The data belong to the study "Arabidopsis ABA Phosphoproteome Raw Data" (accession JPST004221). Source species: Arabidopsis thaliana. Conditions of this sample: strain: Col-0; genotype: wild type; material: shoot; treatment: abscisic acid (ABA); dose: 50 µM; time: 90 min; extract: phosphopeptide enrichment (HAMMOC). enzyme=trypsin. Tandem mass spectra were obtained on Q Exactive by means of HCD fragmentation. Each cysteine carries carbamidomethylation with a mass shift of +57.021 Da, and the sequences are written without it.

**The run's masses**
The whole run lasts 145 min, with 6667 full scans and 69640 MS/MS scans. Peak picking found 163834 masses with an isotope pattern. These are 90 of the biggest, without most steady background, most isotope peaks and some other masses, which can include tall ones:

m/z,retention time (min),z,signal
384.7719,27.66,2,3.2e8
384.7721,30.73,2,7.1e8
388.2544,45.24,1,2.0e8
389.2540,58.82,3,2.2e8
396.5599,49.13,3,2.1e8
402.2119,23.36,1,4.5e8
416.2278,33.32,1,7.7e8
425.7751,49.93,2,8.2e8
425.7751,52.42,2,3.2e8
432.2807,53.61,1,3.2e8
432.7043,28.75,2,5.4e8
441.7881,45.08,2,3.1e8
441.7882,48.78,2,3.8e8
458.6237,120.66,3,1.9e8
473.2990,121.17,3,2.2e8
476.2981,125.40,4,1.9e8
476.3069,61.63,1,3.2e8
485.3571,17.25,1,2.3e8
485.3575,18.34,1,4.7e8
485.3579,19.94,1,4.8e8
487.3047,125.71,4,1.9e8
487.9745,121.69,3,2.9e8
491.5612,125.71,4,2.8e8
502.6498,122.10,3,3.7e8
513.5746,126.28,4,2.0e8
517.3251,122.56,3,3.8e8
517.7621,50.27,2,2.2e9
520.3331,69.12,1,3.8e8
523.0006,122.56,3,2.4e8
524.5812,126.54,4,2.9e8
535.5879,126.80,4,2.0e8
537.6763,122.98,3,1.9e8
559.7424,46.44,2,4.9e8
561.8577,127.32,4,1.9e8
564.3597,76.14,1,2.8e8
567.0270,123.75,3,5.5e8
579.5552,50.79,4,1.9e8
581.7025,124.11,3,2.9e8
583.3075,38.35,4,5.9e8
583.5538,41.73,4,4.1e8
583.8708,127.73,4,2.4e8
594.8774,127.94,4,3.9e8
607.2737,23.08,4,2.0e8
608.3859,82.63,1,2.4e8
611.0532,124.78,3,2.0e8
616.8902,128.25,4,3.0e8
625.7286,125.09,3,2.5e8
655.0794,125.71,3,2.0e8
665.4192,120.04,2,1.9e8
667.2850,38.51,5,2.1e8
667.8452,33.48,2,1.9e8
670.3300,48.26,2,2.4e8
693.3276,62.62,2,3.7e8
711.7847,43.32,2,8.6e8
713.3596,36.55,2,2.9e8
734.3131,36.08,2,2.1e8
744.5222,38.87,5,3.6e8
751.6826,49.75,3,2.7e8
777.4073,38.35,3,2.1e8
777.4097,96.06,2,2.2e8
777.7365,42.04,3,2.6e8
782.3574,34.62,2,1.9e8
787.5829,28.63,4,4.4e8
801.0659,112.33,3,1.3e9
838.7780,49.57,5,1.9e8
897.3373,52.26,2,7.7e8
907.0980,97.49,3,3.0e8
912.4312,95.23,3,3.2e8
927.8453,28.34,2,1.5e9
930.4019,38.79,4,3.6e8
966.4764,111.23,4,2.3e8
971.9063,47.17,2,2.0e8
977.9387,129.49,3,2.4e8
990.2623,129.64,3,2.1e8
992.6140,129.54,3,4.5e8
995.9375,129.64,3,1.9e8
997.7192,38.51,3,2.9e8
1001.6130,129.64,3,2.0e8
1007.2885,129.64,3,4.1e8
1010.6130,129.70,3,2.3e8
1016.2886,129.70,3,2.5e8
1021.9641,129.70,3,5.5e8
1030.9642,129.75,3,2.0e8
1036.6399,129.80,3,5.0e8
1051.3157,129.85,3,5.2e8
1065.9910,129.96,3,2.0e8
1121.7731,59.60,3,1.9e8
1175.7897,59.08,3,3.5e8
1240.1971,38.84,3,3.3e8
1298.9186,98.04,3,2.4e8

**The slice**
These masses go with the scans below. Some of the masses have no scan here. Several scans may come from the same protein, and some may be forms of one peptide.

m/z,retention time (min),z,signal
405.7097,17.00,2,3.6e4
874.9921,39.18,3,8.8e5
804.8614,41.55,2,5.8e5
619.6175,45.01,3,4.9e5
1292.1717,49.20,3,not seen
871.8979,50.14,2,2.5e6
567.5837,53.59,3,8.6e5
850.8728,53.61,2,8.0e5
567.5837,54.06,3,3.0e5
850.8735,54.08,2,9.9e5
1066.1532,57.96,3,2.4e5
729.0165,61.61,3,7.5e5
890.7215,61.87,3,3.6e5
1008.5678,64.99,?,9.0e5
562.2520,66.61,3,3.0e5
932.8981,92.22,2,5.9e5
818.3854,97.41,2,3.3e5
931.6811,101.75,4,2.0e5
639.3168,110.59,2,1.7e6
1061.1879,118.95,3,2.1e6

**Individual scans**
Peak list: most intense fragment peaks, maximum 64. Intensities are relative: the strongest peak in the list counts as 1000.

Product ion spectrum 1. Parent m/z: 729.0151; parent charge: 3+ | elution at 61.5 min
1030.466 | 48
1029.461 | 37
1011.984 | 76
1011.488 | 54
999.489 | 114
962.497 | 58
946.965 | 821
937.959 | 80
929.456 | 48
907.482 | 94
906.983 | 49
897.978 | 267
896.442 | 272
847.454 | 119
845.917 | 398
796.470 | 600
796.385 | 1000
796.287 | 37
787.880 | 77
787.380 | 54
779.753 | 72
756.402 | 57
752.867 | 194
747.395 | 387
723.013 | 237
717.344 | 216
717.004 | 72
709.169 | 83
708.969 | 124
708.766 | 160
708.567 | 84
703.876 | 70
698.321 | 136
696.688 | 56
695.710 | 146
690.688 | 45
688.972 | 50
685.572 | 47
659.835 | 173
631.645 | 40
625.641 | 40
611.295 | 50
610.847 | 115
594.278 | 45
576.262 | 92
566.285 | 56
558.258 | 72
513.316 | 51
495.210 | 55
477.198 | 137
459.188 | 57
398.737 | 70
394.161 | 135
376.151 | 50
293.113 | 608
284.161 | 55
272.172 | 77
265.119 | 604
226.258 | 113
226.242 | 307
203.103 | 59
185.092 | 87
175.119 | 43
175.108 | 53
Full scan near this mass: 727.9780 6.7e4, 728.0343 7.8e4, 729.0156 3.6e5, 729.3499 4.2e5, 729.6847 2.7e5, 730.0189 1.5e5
Candidate peptides:
  YETTVSADGRQT(ph)PSVQIPR (very high)
Fragment matches:
796.385 y14++
946.965 y17++
293.113 b2
265.119 a2
796.470 y7
845.917 y15++
747.395 y14-H3PO4++
896.442 y16++
897.978 y17-H3PO4++
723.013 p-H2O+++
717.344 y12++
752.867 y13++
659.835 y11++
477.198 b4-H2O
394.161 b3
847.454 y16-H3PO4++
610.847 y11-H3PO4++
576.262 b5-H2O
185.092 int. PS
937.959 y17-H2O++
272.172 y2
787.880 b15-H3PO4++
1011.984 y18++ isotope
703.876 y13-H3PO4++
398.737 y7++
203.103 int. TT
962.497 y18-H3PO4++
566.285 a5
495.210 b4
284.161 int. PSV
1011.488 y18++
787.380 y14-H2O++
175.108 int. TT-CO
513.316 y4
376.151 b3-H2O
594.278 b5
175.119 y1
631.645 y17+++

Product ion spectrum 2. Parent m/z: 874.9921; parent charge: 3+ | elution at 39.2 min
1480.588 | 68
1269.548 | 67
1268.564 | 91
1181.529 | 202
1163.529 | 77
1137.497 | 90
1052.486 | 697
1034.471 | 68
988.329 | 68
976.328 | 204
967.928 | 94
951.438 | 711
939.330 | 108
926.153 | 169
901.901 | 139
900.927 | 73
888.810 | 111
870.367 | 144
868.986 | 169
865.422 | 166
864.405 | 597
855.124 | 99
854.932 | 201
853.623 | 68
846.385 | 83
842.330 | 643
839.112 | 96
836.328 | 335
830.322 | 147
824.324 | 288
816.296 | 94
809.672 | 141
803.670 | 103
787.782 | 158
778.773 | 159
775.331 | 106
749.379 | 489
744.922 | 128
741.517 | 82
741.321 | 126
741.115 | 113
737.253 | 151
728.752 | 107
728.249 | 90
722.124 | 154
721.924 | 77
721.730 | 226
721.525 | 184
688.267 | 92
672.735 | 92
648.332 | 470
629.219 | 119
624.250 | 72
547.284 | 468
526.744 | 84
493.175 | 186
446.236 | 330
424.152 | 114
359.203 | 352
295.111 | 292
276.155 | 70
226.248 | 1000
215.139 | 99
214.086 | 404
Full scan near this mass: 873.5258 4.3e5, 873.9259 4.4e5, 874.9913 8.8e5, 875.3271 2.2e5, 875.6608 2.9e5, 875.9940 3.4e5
Candidate peptides:
  FM(ox)ES(ph)PKCPS(ph)DSETSDTTTSPSR (very high)
Fragment matches:
951.438 y9
1052.486 y10
842.330 p-H3PO4+++
864.405 y8
749.379 y7
648.332 y6
547.284 y5
359.203 y3
446.236 y4
295.111 b2
824.324 y15++
721.730 b11++
976.328 b7
1181.529 y11
493.175 b4-H3PO4
868.986 p-H2O+++
787.782 b13-H3PO4++
737.253 b12-H3PO4++
629.219 b10-H3PO4++
424.152 b3
888.810 b15-H3PO4++
939.330 b16-H3PO4++
775.331 y15-H3PO4++
967.928 y18-H3PO4++
816.296 b6
672.735 b11-H3PO4++
1268.564 y12
526.744 y10++
1034.471 y10-H2O
988.329 b16++

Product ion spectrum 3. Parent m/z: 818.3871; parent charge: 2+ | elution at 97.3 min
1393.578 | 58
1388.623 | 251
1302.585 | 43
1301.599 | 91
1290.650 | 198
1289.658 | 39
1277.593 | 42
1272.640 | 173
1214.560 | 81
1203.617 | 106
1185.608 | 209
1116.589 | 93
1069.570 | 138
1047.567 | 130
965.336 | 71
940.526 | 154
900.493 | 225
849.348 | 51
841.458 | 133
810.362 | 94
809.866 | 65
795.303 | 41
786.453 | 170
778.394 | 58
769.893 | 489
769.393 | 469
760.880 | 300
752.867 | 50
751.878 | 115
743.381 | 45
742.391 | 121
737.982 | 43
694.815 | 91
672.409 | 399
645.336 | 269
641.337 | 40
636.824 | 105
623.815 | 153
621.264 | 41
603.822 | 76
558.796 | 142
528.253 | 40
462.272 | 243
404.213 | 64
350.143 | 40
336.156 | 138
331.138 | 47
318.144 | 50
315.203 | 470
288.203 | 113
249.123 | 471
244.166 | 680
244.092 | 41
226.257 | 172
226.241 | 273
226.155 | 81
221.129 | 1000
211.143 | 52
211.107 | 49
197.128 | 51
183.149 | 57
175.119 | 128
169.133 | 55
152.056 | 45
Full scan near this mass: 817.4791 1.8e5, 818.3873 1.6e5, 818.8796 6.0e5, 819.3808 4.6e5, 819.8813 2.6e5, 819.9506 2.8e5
Candidate peptides: no peptide assigned

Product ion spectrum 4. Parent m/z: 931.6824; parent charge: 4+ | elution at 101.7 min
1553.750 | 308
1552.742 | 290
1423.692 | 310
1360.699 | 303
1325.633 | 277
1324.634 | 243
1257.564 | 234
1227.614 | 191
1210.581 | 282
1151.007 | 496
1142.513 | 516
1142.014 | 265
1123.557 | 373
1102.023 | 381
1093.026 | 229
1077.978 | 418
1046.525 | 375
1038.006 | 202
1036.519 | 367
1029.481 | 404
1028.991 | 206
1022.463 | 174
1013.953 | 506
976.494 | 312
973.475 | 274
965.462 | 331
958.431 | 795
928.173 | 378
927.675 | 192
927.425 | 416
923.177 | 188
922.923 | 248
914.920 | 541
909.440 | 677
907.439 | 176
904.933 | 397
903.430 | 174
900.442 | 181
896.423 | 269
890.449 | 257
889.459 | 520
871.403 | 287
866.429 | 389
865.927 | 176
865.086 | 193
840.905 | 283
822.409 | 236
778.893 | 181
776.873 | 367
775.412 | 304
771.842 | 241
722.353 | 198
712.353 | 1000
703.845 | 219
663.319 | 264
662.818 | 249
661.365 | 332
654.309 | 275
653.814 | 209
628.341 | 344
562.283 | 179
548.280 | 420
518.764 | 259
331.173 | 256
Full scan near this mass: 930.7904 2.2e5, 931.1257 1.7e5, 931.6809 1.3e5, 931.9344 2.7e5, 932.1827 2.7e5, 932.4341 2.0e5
Candidate peptides:
  SSRPSLFNFSSNVEQQSSSLS(ph)FSNDHLLTANSR (high)
  SSRPSLFNFSSNVEQQSSSLSFS(ph)NDHLLTANSR (very low)
Fragment matches (top candidate):
712.353 b13++
958.431 y17++
909.440 y17-H3PO4++
914.920 y16++
889.459 b8
1142.513 y20-NH3++
1013.953 y18-NH3++
1151.007 y20++
548.280 y5
1077.978 y19-NH3++
927.425 p-NH3++++
904.933 b16++
1102.023 y20-H3PO4++
1123.557 b10
776.873 b14++
1036.519 b9
628.341 b6
661.365 y6
1423.692 b13
1553.750 b14 isotope
775.412 b7
1552.742 b14
871.403 y15++
840.905 b15++
1210.581 b11
1325.633 b12 isotope
654.309 b12-NH3++
973.475 y18-H3PO4++
896.423 b16-NH3++
1142.014 y20-H2O++
663.319 b12++ isotope
518.764 b9++
331.173 b3
662.818 b12++
1324.634 b12
822.409 y15-H3PO4++
1257.564 y22++
703.845 b13-NH3++
653.814 b12-H2O++
722.353 y13-H3PO4++
927.675 p-NH3++++ isotope
1227.614 y11
778.893 y14-H3PO4++
562.283 b10++
865.927 y16-H3PO4++
1022.463 y18++

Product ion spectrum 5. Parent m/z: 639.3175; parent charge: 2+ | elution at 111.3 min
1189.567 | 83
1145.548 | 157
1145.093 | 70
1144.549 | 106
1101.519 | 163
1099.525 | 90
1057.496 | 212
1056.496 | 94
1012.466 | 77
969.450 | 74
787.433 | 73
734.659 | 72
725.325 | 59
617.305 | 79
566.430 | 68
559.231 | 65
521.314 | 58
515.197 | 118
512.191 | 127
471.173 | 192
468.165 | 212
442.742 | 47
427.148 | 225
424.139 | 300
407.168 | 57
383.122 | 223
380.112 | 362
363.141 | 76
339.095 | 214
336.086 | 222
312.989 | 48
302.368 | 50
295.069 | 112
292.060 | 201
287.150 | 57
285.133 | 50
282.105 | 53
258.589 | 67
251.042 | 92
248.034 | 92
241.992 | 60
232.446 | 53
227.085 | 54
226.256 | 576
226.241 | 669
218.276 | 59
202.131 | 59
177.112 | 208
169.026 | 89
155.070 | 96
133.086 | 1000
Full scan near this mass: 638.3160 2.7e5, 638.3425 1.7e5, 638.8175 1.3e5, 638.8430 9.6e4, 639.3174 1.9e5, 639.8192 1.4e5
Candidate peptides: no reliable match

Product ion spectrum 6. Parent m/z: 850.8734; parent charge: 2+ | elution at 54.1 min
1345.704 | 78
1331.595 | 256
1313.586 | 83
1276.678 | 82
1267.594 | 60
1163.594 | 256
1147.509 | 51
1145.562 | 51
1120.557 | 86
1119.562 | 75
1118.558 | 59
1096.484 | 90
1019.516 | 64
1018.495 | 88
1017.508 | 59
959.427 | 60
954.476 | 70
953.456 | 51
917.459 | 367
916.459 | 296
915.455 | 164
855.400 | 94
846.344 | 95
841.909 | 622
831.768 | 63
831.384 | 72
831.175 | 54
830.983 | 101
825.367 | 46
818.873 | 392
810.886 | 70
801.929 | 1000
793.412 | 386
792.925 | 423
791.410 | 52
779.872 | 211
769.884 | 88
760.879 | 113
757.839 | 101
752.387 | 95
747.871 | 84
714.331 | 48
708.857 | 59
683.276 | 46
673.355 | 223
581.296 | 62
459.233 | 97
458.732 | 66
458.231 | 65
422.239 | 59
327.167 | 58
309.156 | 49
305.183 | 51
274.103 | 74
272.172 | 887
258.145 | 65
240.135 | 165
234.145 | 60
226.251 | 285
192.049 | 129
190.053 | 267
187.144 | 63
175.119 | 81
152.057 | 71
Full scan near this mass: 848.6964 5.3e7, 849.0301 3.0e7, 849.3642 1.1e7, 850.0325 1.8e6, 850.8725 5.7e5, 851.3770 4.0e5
Candidate peptides:
  GESLAM(ox)HLYETT(ph)PR (high)
Fragment matches:
272.172 y2
818.873 p-CH4SO++
1331.595 b12-H3PO4
757.839 y12++
846.344 y6
855.400 b8
1096.484 y8
175.119 y1
274.103 b3
959.427 y7
708.857 y12-H3PO4++
791.410 b8-CH4SO
1147.509 b10
714.331 y11++
683.276 y5

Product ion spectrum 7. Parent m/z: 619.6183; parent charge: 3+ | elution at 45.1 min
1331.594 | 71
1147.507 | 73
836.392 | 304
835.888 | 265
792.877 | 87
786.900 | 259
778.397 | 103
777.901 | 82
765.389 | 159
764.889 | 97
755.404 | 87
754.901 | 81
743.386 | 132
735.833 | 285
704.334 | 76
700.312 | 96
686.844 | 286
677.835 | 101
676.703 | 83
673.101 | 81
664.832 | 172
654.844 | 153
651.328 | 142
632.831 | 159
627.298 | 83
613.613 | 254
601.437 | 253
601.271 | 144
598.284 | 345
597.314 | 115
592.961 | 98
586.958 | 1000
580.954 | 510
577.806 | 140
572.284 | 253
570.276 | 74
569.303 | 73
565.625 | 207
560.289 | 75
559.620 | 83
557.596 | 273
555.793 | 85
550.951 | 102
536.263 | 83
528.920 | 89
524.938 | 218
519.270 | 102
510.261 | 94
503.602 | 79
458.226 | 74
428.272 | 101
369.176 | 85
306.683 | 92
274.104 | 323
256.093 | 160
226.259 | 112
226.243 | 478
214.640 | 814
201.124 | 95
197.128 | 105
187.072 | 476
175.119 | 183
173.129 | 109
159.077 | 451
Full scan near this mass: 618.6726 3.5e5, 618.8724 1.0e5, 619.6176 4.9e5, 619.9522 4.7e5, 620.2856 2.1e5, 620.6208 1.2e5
Against scan 6, this peptide measures about 156.10 Da heavier. Shared peaks include that scan's b3, b10 and y1. Shifted by that mass, divided by the ion's charge: scan 6's y2 to 428.272 (y3 here), y12++ to 835.888 (y13++ here).
Candidate peptides:
  GESLAM(ox)HLYETT(ph)PRR (high)
  GESLAM(ox)HLYET(ph)TPRR (very low)
Fragment matches (top candidate):
586.958 p-H3PO4+++
214.640 y3++
187.072 b2
159.077 a2
598.284 p-CH4SO+++
274.104 b3
836.392 y13++ isotope
686.844 y11-H3PO4++
735.833 y11++
557.596 y13+++
835.888 y13++
786.900 y13-H3PO4++
613.613 p-H2O+++
175.119 y1
256.093 b3-H2O
651.328 y10-H3PO4++
577.806 y9-H3PO4++
743.386 y12-H3PO4++
173.129 int. SL-CO
428.272 y3
700.312 y10++
201.124 int. SL
306.683 y5-H3PO4++
792.877 b14-H3PO4++
369.176 b4-H2O
458.226 b5
1147.507 b10
1331.594 b12-H3PO4

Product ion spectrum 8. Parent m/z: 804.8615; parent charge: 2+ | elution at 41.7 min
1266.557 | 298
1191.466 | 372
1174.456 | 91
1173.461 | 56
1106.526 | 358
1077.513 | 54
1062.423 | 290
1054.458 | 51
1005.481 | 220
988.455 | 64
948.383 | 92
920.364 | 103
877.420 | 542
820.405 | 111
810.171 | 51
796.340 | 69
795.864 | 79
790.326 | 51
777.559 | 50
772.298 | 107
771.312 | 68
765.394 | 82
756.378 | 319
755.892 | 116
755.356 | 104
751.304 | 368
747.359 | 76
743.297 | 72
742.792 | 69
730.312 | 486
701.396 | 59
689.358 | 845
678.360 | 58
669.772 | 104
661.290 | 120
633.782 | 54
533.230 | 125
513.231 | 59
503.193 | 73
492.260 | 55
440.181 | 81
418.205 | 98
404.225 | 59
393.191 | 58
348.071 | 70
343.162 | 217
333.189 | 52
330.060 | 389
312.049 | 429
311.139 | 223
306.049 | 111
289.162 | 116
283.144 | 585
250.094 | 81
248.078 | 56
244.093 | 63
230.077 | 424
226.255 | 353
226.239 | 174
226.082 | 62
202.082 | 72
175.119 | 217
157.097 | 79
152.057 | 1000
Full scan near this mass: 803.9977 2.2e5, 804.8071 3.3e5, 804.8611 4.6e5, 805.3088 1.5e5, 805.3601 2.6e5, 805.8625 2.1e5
Candidate peptides:
  DNICTQGMPSTAASR (very high)
Fragment matches:
689.358 y7
877.420 y9
230.077 b2
1106.526 y11
1266.557 y12
1005.481 y10
343.162 b3
175.119 y1
820.405 y8
772.298 b7-NH3
920.364 b8
503.193 b4
202.082 a2
796.340 p-NH3++
771.312 b7-H2O
988.455 y10-NH3
404.225 y4
633.782 y12++
333.189 y3

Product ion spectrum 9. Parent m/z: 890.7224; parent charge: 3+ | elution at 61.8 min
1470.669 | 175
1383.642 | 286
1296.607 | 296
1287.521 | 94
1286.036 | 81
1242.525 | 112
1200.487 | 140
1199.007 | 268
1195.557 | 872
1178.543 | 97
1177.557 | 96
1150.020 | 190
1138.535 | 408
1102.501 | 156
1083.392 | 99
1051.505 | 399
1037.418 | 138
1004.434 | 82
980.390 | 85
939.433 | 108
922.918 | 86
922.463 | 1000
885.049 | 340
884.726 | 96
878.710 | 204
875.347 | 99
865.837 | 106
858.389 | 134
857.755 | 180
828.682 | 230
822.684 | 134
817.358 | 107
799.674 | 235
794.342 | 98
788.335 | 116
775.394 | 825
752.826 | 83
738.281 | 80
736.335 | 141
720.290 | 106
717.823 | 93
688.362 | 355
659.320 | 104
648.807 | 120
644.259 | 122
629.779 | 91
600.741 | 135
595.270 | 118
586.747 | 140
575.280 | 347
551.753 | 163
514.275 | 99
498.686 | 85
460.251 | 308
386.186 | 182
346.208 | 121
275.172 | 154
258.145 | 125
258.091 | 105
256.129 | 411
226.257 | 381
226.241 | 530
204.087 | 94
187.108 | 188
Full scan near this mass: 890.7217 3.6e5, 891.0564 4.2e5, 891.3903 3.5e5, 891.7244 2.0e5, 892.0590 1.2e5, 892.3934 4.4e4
Candidate peptides:
  VSSPCKS(ph)PGGYSSTGSEFSLDNAQK (very high)
Fragment matches:
922.463 y8
1195.557 y11
775.394 y7
256.129 b3-H2O
1138.535 y10
1051.505 y9
688.362 y6
575.280 y5
885.049 p-NH3+++
460.251 y4
1296.607 y12
1383.642 y13
1199.007 y22++
799.674 y22+++
828.682 y23+++
1150.020 y22-H3PO4++
187.108 b2
386.186 int. PCK
1470.669 y14
551.753 b11-H3PO4++
1102.501 b11-H3PO4
275.172 y2
1200.487 b11
1037.418 b10
600.741 b11++
258.145 y2-NH3
644.259 b12++
346.208 y3
648.807 y12++
595.270 b12-H3PO4++
1242.525 y23++
939.433 b10-H3PO4
865.837 b17-H2O++
258.091 int. PC
659.320 b6
1178.543 y11-NH3
1177.557 y11-H2O
1287.521 b12
717.823 b15-H3PO4++
922.918 y18++
980.390 b9
1286.036 y24++

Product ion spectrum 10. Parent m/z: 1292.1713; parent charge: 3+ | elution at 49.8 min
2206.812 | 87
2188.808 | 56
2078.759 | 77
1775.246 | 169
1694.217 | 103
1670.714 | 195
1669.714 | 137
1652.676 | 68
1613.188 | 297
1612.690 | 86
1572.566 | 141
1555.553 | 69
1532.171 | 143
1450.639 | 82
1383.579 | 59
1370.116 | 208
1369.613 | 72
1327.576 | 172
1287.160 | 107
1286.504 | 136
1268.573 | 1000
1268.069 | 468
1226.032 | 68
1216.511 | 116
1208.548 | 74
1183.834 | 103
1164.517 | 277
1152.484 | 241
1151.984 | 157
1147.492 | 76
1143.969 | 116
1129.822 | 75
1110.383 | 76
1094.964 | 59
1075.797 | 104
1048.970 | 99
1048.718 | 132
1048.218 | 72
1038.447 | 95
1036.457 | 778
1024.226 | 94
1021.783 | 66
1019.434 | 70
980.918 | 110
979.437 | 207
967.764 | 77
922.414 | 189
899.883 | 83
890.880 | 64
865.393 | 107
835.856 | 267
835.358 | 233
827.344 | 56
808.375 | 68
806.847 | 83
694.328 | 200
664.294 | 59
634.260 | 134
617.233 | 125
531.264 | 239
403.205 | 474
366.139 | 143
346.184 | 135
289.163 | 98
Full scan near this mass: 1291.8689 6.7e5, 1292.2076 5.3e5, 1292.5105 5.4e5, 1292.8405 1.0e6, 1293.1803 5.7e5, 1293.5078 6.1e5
Candidate peptides: unknown

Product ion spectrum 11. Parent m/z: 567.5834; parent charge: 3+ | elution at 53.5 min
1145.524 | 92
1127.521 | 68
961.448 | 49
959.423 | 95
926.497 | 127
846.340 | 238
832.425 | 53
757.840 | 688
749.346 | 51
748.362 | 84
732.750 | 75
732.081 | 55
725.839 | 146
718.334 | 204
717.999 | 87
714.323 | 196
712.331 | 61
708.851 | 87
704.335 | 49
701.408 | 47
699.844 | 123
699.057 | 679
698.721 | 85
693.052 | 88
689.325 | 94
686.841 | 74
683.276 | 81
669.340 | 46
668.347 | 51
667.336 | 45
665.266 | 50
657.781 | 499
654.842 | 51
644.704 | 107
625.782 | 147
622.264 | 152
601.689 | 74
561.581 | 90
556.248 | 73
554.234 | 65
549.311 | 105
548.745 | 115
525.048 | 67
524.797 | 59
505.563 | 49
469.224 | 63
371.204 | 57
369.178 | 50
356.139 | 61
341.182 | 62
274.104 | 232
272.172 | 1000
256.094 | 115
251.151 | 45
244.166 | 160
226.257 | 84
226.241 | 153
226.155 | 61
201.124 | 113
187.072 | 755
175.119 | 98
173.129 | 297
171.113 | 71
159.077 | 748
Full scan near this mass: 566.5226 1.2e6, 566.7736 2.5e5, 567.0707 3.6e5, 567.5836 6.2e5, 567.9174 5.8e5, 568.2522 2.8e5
The same neutral mass as scan 6, at another charge. Recurring here: that scan's b3, y1, y2, y5, y6, y7, y11++ and y12++.
Candidate peptides:
  GESLAM(ox)HLYETT(ph)PR (moderate)
  GESLAM(ox)HLYET(ph)TPR (very low)
Fragment matches (top candidate):
272.172 y2
187.072 b2
159.077 a2
757.840 y12++
657.781 y10++
173.129 int. SL-CO
846.340 y6
274.104 b3
714.323 y11++
622.264 y9++
625.782 y10-CH4SO++
725.839 y12-CH4SO++
256.094 b3-H2O
548.745 y8++
201.124 int. SL
175.119 y1
959.423 y7
561.581 p-H2O+++
708.851 y12-H3PO4++
748.362 y6-H3PO4
683.276 y5
554.234 y4
469.224 int. LAM(ox)H
356.139 int. AM(ox)H
665.266 y5-H2O
369.178 b4-H2O
505.563 y12+++
251.151 int. HL

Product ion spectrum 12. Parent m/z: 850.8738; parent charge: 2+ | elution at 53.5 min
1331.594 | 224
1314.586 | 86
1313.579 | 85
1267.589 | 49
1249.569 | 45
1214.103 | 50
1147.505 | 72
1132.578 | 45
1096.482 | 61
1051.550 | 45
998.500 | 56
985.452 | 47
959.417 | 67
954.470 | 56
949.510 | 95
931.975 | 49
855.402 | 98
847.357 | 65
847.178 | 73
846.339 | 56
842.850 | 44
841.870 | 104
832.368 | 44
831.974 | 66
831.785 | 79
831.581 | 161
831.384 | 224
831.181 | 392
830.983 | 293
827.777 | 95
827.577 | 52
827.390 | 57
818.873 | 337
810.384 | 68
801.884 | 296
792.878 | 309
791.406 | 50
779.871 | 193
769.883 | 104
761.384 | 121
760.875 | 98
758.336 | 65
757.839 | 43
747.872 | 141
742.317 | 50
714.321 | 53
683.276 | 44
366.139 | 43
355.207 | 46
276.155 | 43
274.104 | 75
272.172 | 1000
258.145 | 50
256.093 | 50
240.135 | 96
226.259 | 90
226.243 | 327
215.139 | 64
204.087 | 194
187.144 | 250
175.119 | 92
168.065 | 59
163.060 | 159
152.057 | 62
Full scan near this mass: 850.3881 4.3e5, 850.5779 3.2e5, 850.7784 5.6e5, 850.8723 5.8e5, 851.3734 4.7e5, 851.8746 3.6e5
Same precursor as scan 6. Recurring here: scan 6's y1, y2, y5, y6, y7, y8, y11++ and y12++.
Candidate peptides:
  GESLAM(ox)HLYETT(ph)PR (very high)
Fragment matches:
272.172 y2
818.873 p-CH4SO++
801.884 p-H3PO4++
1331.594 b12-H3PO4
841.870 p-H2O++
855.402 b8
175.119 y1
274.104 b3
1147.505 b10
959.417 y7
758.336 y12++ isotope
1096.482 y8
954.470 b9-CH4SO
998.500 y8-H3PO4
846.339 y6
714.321 y11++
256.093 b3-H2O
742.317 b7
791.406 b8-CH4SO
355.207 y3-H3PO4
683.276 y5
757.839 y12++

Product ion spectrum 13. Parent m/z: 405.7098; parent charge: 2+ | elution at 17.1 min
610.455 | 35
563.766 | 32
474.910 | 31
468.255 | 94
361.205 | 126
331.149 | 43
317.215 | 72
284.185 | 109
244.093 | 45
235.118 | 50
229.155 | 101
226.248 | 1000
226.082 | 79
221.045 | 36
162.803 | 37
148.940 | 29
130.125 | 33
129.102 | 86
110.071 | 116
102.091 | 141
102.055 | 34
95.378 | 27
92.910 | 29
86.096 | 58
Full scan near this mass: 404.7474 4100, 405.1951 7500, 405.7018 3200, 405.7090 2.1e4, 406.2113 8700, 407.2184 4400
Candidate peptides: unassigned

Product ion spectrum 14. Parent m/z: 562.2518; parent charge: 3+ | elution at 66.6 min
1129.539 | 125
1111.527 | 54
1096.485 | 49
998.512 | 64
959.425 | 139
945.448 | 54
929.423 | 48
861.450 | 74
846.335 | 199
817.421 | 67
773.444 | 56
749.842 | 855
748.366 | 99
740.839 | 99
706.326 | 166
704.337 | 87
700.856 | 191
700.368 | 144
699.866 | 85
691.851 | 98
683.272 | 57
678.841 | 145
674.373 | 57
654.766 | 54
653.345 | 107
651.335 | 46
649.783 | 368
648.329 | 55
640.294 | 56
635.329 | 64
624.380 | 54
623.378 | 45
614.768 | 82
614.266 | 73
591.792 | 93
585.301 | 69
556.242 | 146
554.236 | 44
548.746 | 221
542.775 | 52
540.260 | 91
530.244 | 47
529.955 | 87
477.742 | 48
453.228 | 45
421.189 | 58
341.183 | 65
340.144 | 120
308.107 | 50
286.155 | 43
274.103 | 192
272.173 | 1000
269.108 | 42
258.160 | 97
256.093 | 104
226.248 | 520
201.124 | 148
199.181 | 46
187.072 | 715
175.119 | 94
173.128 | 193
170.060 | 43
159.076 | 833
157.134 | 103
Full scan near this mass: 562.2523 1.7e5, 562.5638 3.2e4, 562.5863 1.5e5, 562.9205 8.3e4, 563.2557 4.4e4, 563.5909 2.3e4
Against scan 6, this peptide measures about 16.00 Da lighter. Recurring here: that scan's b3, y1, y2, y5, y6, y7 and y8. Shifted by that mass, divided by the ion's charge: scan 6's y11++ to 706.326, y12++ to 749.842.
Candidate peptides:
  GESLAMHLYETT(ph)PR (moderate)
  GESLAMHLYET(ph)TPR (very low)
Fragment matches (top candidate):
272.173 y2
749.842 y12++
159.076 a2
187.072 b2
649.783 y10++
548.746 y8++
846.335 y6
173.128 int. SL-CO
274.103 b3
700.856 y12-H3PO4++
706.326 y11++
201.124 int. SL
959.425 y7
1129.539 y9-H3PO4
340.144 int. AMH
256.093 b3-H2O
740.839 y12-H2O++
748.366 y6-H3PO4
175.119 y1
614.768 y9++ isotope
861.450 y7-H3PO4
614.266 y9++
585.301 y5-H3PO4
998.512 y8-H3PO4
683.272 y5
1096.485 y8
453.228 int. LAMH
554.236 y4
269.108 y4-NH3++

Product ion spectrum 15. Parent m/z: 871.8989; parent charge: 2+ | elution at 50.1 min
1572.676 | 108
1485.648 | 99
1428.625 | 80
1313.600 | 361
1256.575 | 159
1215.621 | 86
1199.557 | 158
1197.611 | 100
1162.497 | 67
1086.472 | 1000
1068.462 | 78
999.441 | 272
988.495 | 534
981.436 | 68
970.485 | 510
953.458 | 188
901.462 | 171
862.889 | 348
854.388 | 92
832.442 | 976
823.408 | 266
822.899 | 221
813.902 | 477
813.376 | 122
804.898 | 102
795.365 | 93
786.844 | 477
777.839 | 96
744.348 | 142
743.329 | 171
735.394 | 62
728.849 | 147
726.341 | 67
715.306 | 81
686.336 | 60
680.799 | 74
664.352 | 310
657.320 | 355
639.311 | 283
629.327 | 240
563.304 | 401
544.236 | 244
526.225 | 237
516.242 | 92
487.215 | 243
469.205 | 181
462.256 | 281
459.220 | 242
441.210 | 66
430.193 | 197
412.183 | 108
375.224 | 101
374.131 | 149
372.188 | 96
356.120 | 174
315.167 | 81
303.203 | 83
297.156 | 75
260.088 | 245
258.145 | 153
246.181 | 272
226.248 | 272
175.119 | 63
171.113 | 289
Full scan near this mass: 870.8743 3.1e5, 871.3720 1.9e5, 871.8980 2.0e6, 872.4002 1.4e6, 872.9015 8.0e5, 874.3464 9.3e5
Candidate peptides:
  GISGDGGISS(ph)PATTSEVK (very high)
Fragment matches:
1086.472 y10
832.442 y8
988.495 y10-H3PO4
786.844 y16++
563.304 y5
1313.600 y13
657.320 b8
862.889 p-H2O++
664.352 y6
171.113 b2
639.311 b8-H2O
462.256 y4
246.181 y2
999.441 y9
260.088 int. SGD
544.236 b7
487.215 b6
459.220 a6
629.327 a8
526.225 b7-H2O
430.193 b5
469.205 b6-H2O
743.329 y15++
901.462 y9-H3PO4
1256.575 y12
1199.557 y11
258.145 b3
744.348 b9
813.376 b10-H3PO4
412.183 b5-H2O
1572.676 y16
375.224 y3
1485.648 y15
777.839 y16-H2O++
516.242 a7
1215.621 y13-H3PO4
315.167 b4
1428.625 y14
1068.462 y10-H2O
297.156 b4-H2O
981.436 y9-H2O
726.341 b9-H2O
735.394 y7

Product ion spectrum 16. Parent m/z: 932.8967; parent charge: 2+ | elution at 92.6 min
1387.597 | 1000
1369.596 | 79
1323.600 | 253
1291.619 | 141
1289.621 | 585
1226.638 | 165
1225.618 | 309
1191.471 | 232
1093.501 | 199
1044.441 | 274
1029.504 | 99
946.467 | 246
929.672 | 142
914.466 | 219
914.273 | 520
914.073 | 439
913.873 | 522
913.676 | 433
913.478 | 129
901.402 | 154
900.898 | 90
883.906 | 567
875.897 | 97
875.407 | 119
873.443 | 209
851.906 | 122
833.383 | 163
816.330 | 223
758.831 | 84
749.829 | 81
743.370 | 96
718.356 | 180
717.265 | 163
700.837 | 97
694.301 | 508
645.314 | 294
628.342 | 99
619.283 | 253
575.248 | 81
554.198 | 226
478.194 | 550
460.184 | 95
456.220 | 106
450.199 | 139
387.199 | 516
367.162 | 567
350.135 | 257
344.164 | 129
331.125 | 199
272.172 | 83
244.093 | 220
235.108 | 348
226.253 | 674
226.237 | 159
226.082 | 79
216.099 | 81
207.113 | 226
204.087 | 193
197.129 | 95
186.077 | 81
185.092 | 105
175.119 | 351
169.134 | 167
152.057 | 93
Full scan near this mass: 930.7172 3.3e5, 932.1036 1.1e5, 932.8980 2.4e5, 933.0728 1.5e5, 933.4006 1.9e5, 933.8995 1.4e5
Candidate peptides:
  FSDQPVM(ox)LDVYS(ph)PDR (very high)
Fragment matches:
1387.597 y11
1289.621 y11-H3PO4
883.906 p-H3PO4++
478.194 b4
387.199 y3
694.301 y11++
175.119 y1
235.108 b2
645.314 y11-H3PO4++
1044.441 y8
350.135 b3
1323.600 y11-CH4SO
619.283 y5-H3PO4
946.467 y8-H3PO4
1191.471 y9
554.198 y4
207.113 a2
816.330 y6
244.093 int. DQ
331.125 int. SDQ
1093.501 y9-H3PO4
718.356 y6-H3PO4
169.134 int. PV-CO
717.265 y5
833.383 y7-H3PO4
901.402 p-CH4SO++ isotope
450.199 a4
344.164 int. PVM(ox)
456.220 y4-H3PO4
197.129 int. PV
460.184 b4-H2O
900.898 p-CH4SO++
575.248 b5
216.099 int. DQ-CO
1369.596 y11-H2O

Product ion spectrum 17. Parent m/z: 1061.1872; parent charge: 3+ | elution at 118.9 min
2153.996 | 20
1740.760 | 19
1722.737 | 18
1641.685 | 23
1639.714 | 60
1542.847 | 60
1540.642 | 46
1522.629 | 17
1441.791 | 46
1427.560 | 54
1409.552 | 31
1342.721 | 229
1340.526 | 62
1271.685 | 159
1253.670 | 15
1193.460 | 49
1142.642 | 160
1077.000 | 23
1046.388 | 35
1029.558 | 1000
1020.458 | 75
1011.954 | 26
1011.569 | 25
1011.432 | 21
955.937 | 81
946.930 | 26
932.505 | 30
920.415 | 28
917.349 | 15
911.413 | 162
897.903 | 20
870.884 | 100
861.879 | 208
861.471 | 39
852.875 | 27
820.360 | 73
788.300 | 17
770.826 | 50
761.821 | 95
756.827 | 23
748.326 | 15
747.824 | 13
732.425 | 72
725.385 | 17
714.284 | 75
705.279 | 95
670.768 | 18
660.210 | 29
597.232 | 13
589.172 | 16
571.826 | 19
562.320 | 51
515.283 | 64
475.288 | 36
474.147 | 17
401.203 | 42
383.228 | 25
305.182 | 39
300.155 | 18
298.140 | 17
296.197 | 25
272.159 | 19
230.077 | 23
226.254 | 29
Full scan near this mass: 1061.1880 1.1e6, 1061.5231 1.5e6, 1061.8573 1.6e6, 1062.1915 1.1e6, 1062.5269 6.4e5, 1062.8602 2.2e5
Candidate peptides:
  NDDEDAKEEFFSLVTVAEIPAEGLSGLGTK (very high)
Fragment matches:
1029.558 y11
1342.721 y14
861.879 b15-H2O++
911.413 b16-H2O++
1142.642 y12
1271.685 y13
870.884 b15++
761.821 b13-H2O++
705.279 b12-H2O++
955.937 b17++
714.284 b12++
1020.458 b18++
820.360 b14++
732.425 y8
515.283 y11++
1340.526 b11
1639.714 b14
1542.847 y16
1427.560 b12
562.320 y6
770.826 b13++
1193.460 b10
1441.791 y15
1540.642 b13
401.203 int. TVAE
861.471 y9
305.182 y3
475.288 y5
1046.388 b9
1409.552 b12-H2O
932.505 y10
660.210 b6
920.415 b16++
946.930 b17-H2O++
1077.000 b19++
230.077 b2
272.159 int. TVA
1740.760 b15
571.826 y12++
300.155 int. VAE
1722.737 b15-H2O
670.768 b11++
788.300 b7
474.147 b4
298.140 int. PAE
1522.629 b13-H2O
589.172 b5
1253.670 y13-H2O
917.349 b8
597.232 b10++

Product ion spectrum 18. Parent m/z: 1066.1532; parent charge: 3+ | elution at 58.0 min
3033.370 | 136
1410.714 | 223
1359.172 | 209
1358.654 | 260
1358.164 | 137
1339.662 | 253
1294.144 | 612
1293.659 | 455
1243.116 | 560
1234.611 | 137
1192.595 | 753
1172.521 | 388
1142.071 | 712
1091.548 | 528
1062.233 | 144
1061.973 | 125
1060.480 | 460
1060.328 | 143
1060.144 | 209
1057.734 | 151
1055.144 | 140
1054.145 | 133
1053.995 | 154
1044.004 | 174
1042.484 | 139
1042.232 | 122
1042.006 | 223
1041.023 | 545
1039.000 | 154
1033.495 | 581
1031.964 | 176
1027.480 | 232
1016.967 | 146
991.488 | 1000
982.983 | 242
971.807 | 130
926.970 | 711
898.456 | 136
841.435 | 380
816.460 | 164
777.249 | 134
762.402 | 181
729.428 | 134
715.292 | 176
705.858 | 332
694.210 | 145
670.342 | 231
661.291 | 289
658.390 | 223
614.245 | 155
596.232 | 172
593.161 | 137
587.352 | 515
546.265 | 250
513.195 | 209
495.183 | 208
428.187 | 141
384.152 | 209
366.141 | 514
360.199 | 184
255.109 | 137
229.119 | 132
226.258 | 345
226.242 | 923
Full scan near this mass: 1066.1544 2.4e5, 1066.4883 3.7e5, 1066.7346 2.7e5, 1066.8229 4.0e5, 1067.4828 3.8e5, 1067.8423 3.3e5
Candidate peptides:
  EGS(ph)QETTTTTVEGNGTIAGQNSHSAAPTTLR (very high)
Fragment matches:
991.488 y20++
1192.595 y24++
1142.071 y23++
926.970 y19++
1033.495 p-H3PO4+++
1243.116 y25++
1041.023 y21++
1091.548 y22++
587.352 y5
1060.480 p-NH3+++
841.435 y17++
705.858 y14++
1339.662 y13
982.983 y20-NH3++
670.342 y13++
1410.714 y14
658.390 y6
513.195 b5-H3PO4
1060.144 p-H2O+++
384.152 b4-H3PO4
762.402 y15++
715.292 b7-H3PO4
816.460 y8
614.245 b6-H3PO4
694.210 b6-H2O
1358.164 y27++
593.161 b5-H2O
1234.611 y25-NH3++
898.456 y18++
729.428 y7
229.119 int. VE

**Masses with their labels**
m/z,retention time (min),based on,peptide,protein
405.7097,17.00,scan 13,not assigned,-
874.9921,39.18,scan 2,FM(ox)ES(ph)PKCPS(ph)DSETSDTTTSPSR,FPP6
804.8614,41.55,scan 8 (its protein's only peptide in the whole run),DNICTQGMPSTAASR,GATA (rests on one peptide)
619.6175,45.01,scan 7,GESLAM(ox)HLYETT(ph)PRR (site uncertain),At5g10020
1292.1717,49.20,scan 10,not assigned,-
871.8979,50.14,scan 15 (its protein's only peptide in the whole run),GISGDGGISS(ph)PATTSEVK,At1g27050 (rests on one peptide)
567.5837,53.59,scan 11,GESLAM(ox)HLYETT(ph)PR (site uncertain),At5g10020
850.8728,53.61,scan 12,GESLAM(ox)HLYETT(ph)PR,At5g10020
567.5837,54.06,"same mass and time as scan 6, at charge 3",GESLAM(ox)HLYETT(ph)PR,At5g10020
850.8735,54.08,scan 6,GESLAM(ox)HLYETT(ph)PR,At5g10020
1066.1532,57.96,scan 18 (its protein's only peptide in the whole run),EGS(ph)QETTTTTVEGNGTIAGQNSHSAAPTTLR,CP2 (rests on one peptide)
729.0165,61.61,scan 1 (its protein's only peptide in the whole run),YETTVSADGRQT(ph)PSVQIPR,PAT08 (rests on one peptide)
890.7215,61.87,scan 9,VSSPCKS(ph)PGGYSSTGSEFSLDNAQK,FPP6
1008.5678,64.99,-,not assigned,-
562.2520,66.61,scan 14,GESLAMHLYETT(ph)PR (site uncertain),At5g10020
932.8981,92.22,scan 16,FSDQPVM(ox)LDVYS(ph)PDR,At5g10020
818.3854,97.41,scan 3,not assigned,-
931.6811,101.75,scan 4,SSRPSLFNFSSNVEQQSSSLS(ph)FSNDHLLTANSR (site uncertain),At5g10020
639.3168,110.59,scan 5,not assigned,-
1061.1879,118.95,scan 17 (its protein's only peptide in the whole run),NDDEDAKEEFFSLVTVAEIPAEGLSGLGTK,RPL31A (or a close relative) (rests on one peptide)

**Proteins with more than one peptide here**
- Scans 2 and 9: 2 peptides of Filament-like plant protein 6 (FPP6, Q9C698). These scans cover residues 373-397 and 1000-1021 of its 1054 residues.
- Scans 4, 6, 7, 11, 12, 14 and 16: 4 peptides of Probable inactive receptor kinase At5g10020 (At5g10020, Q0WR59). These scans cover residues 650-682, 733-747 and 848-862 of its 1048 residues.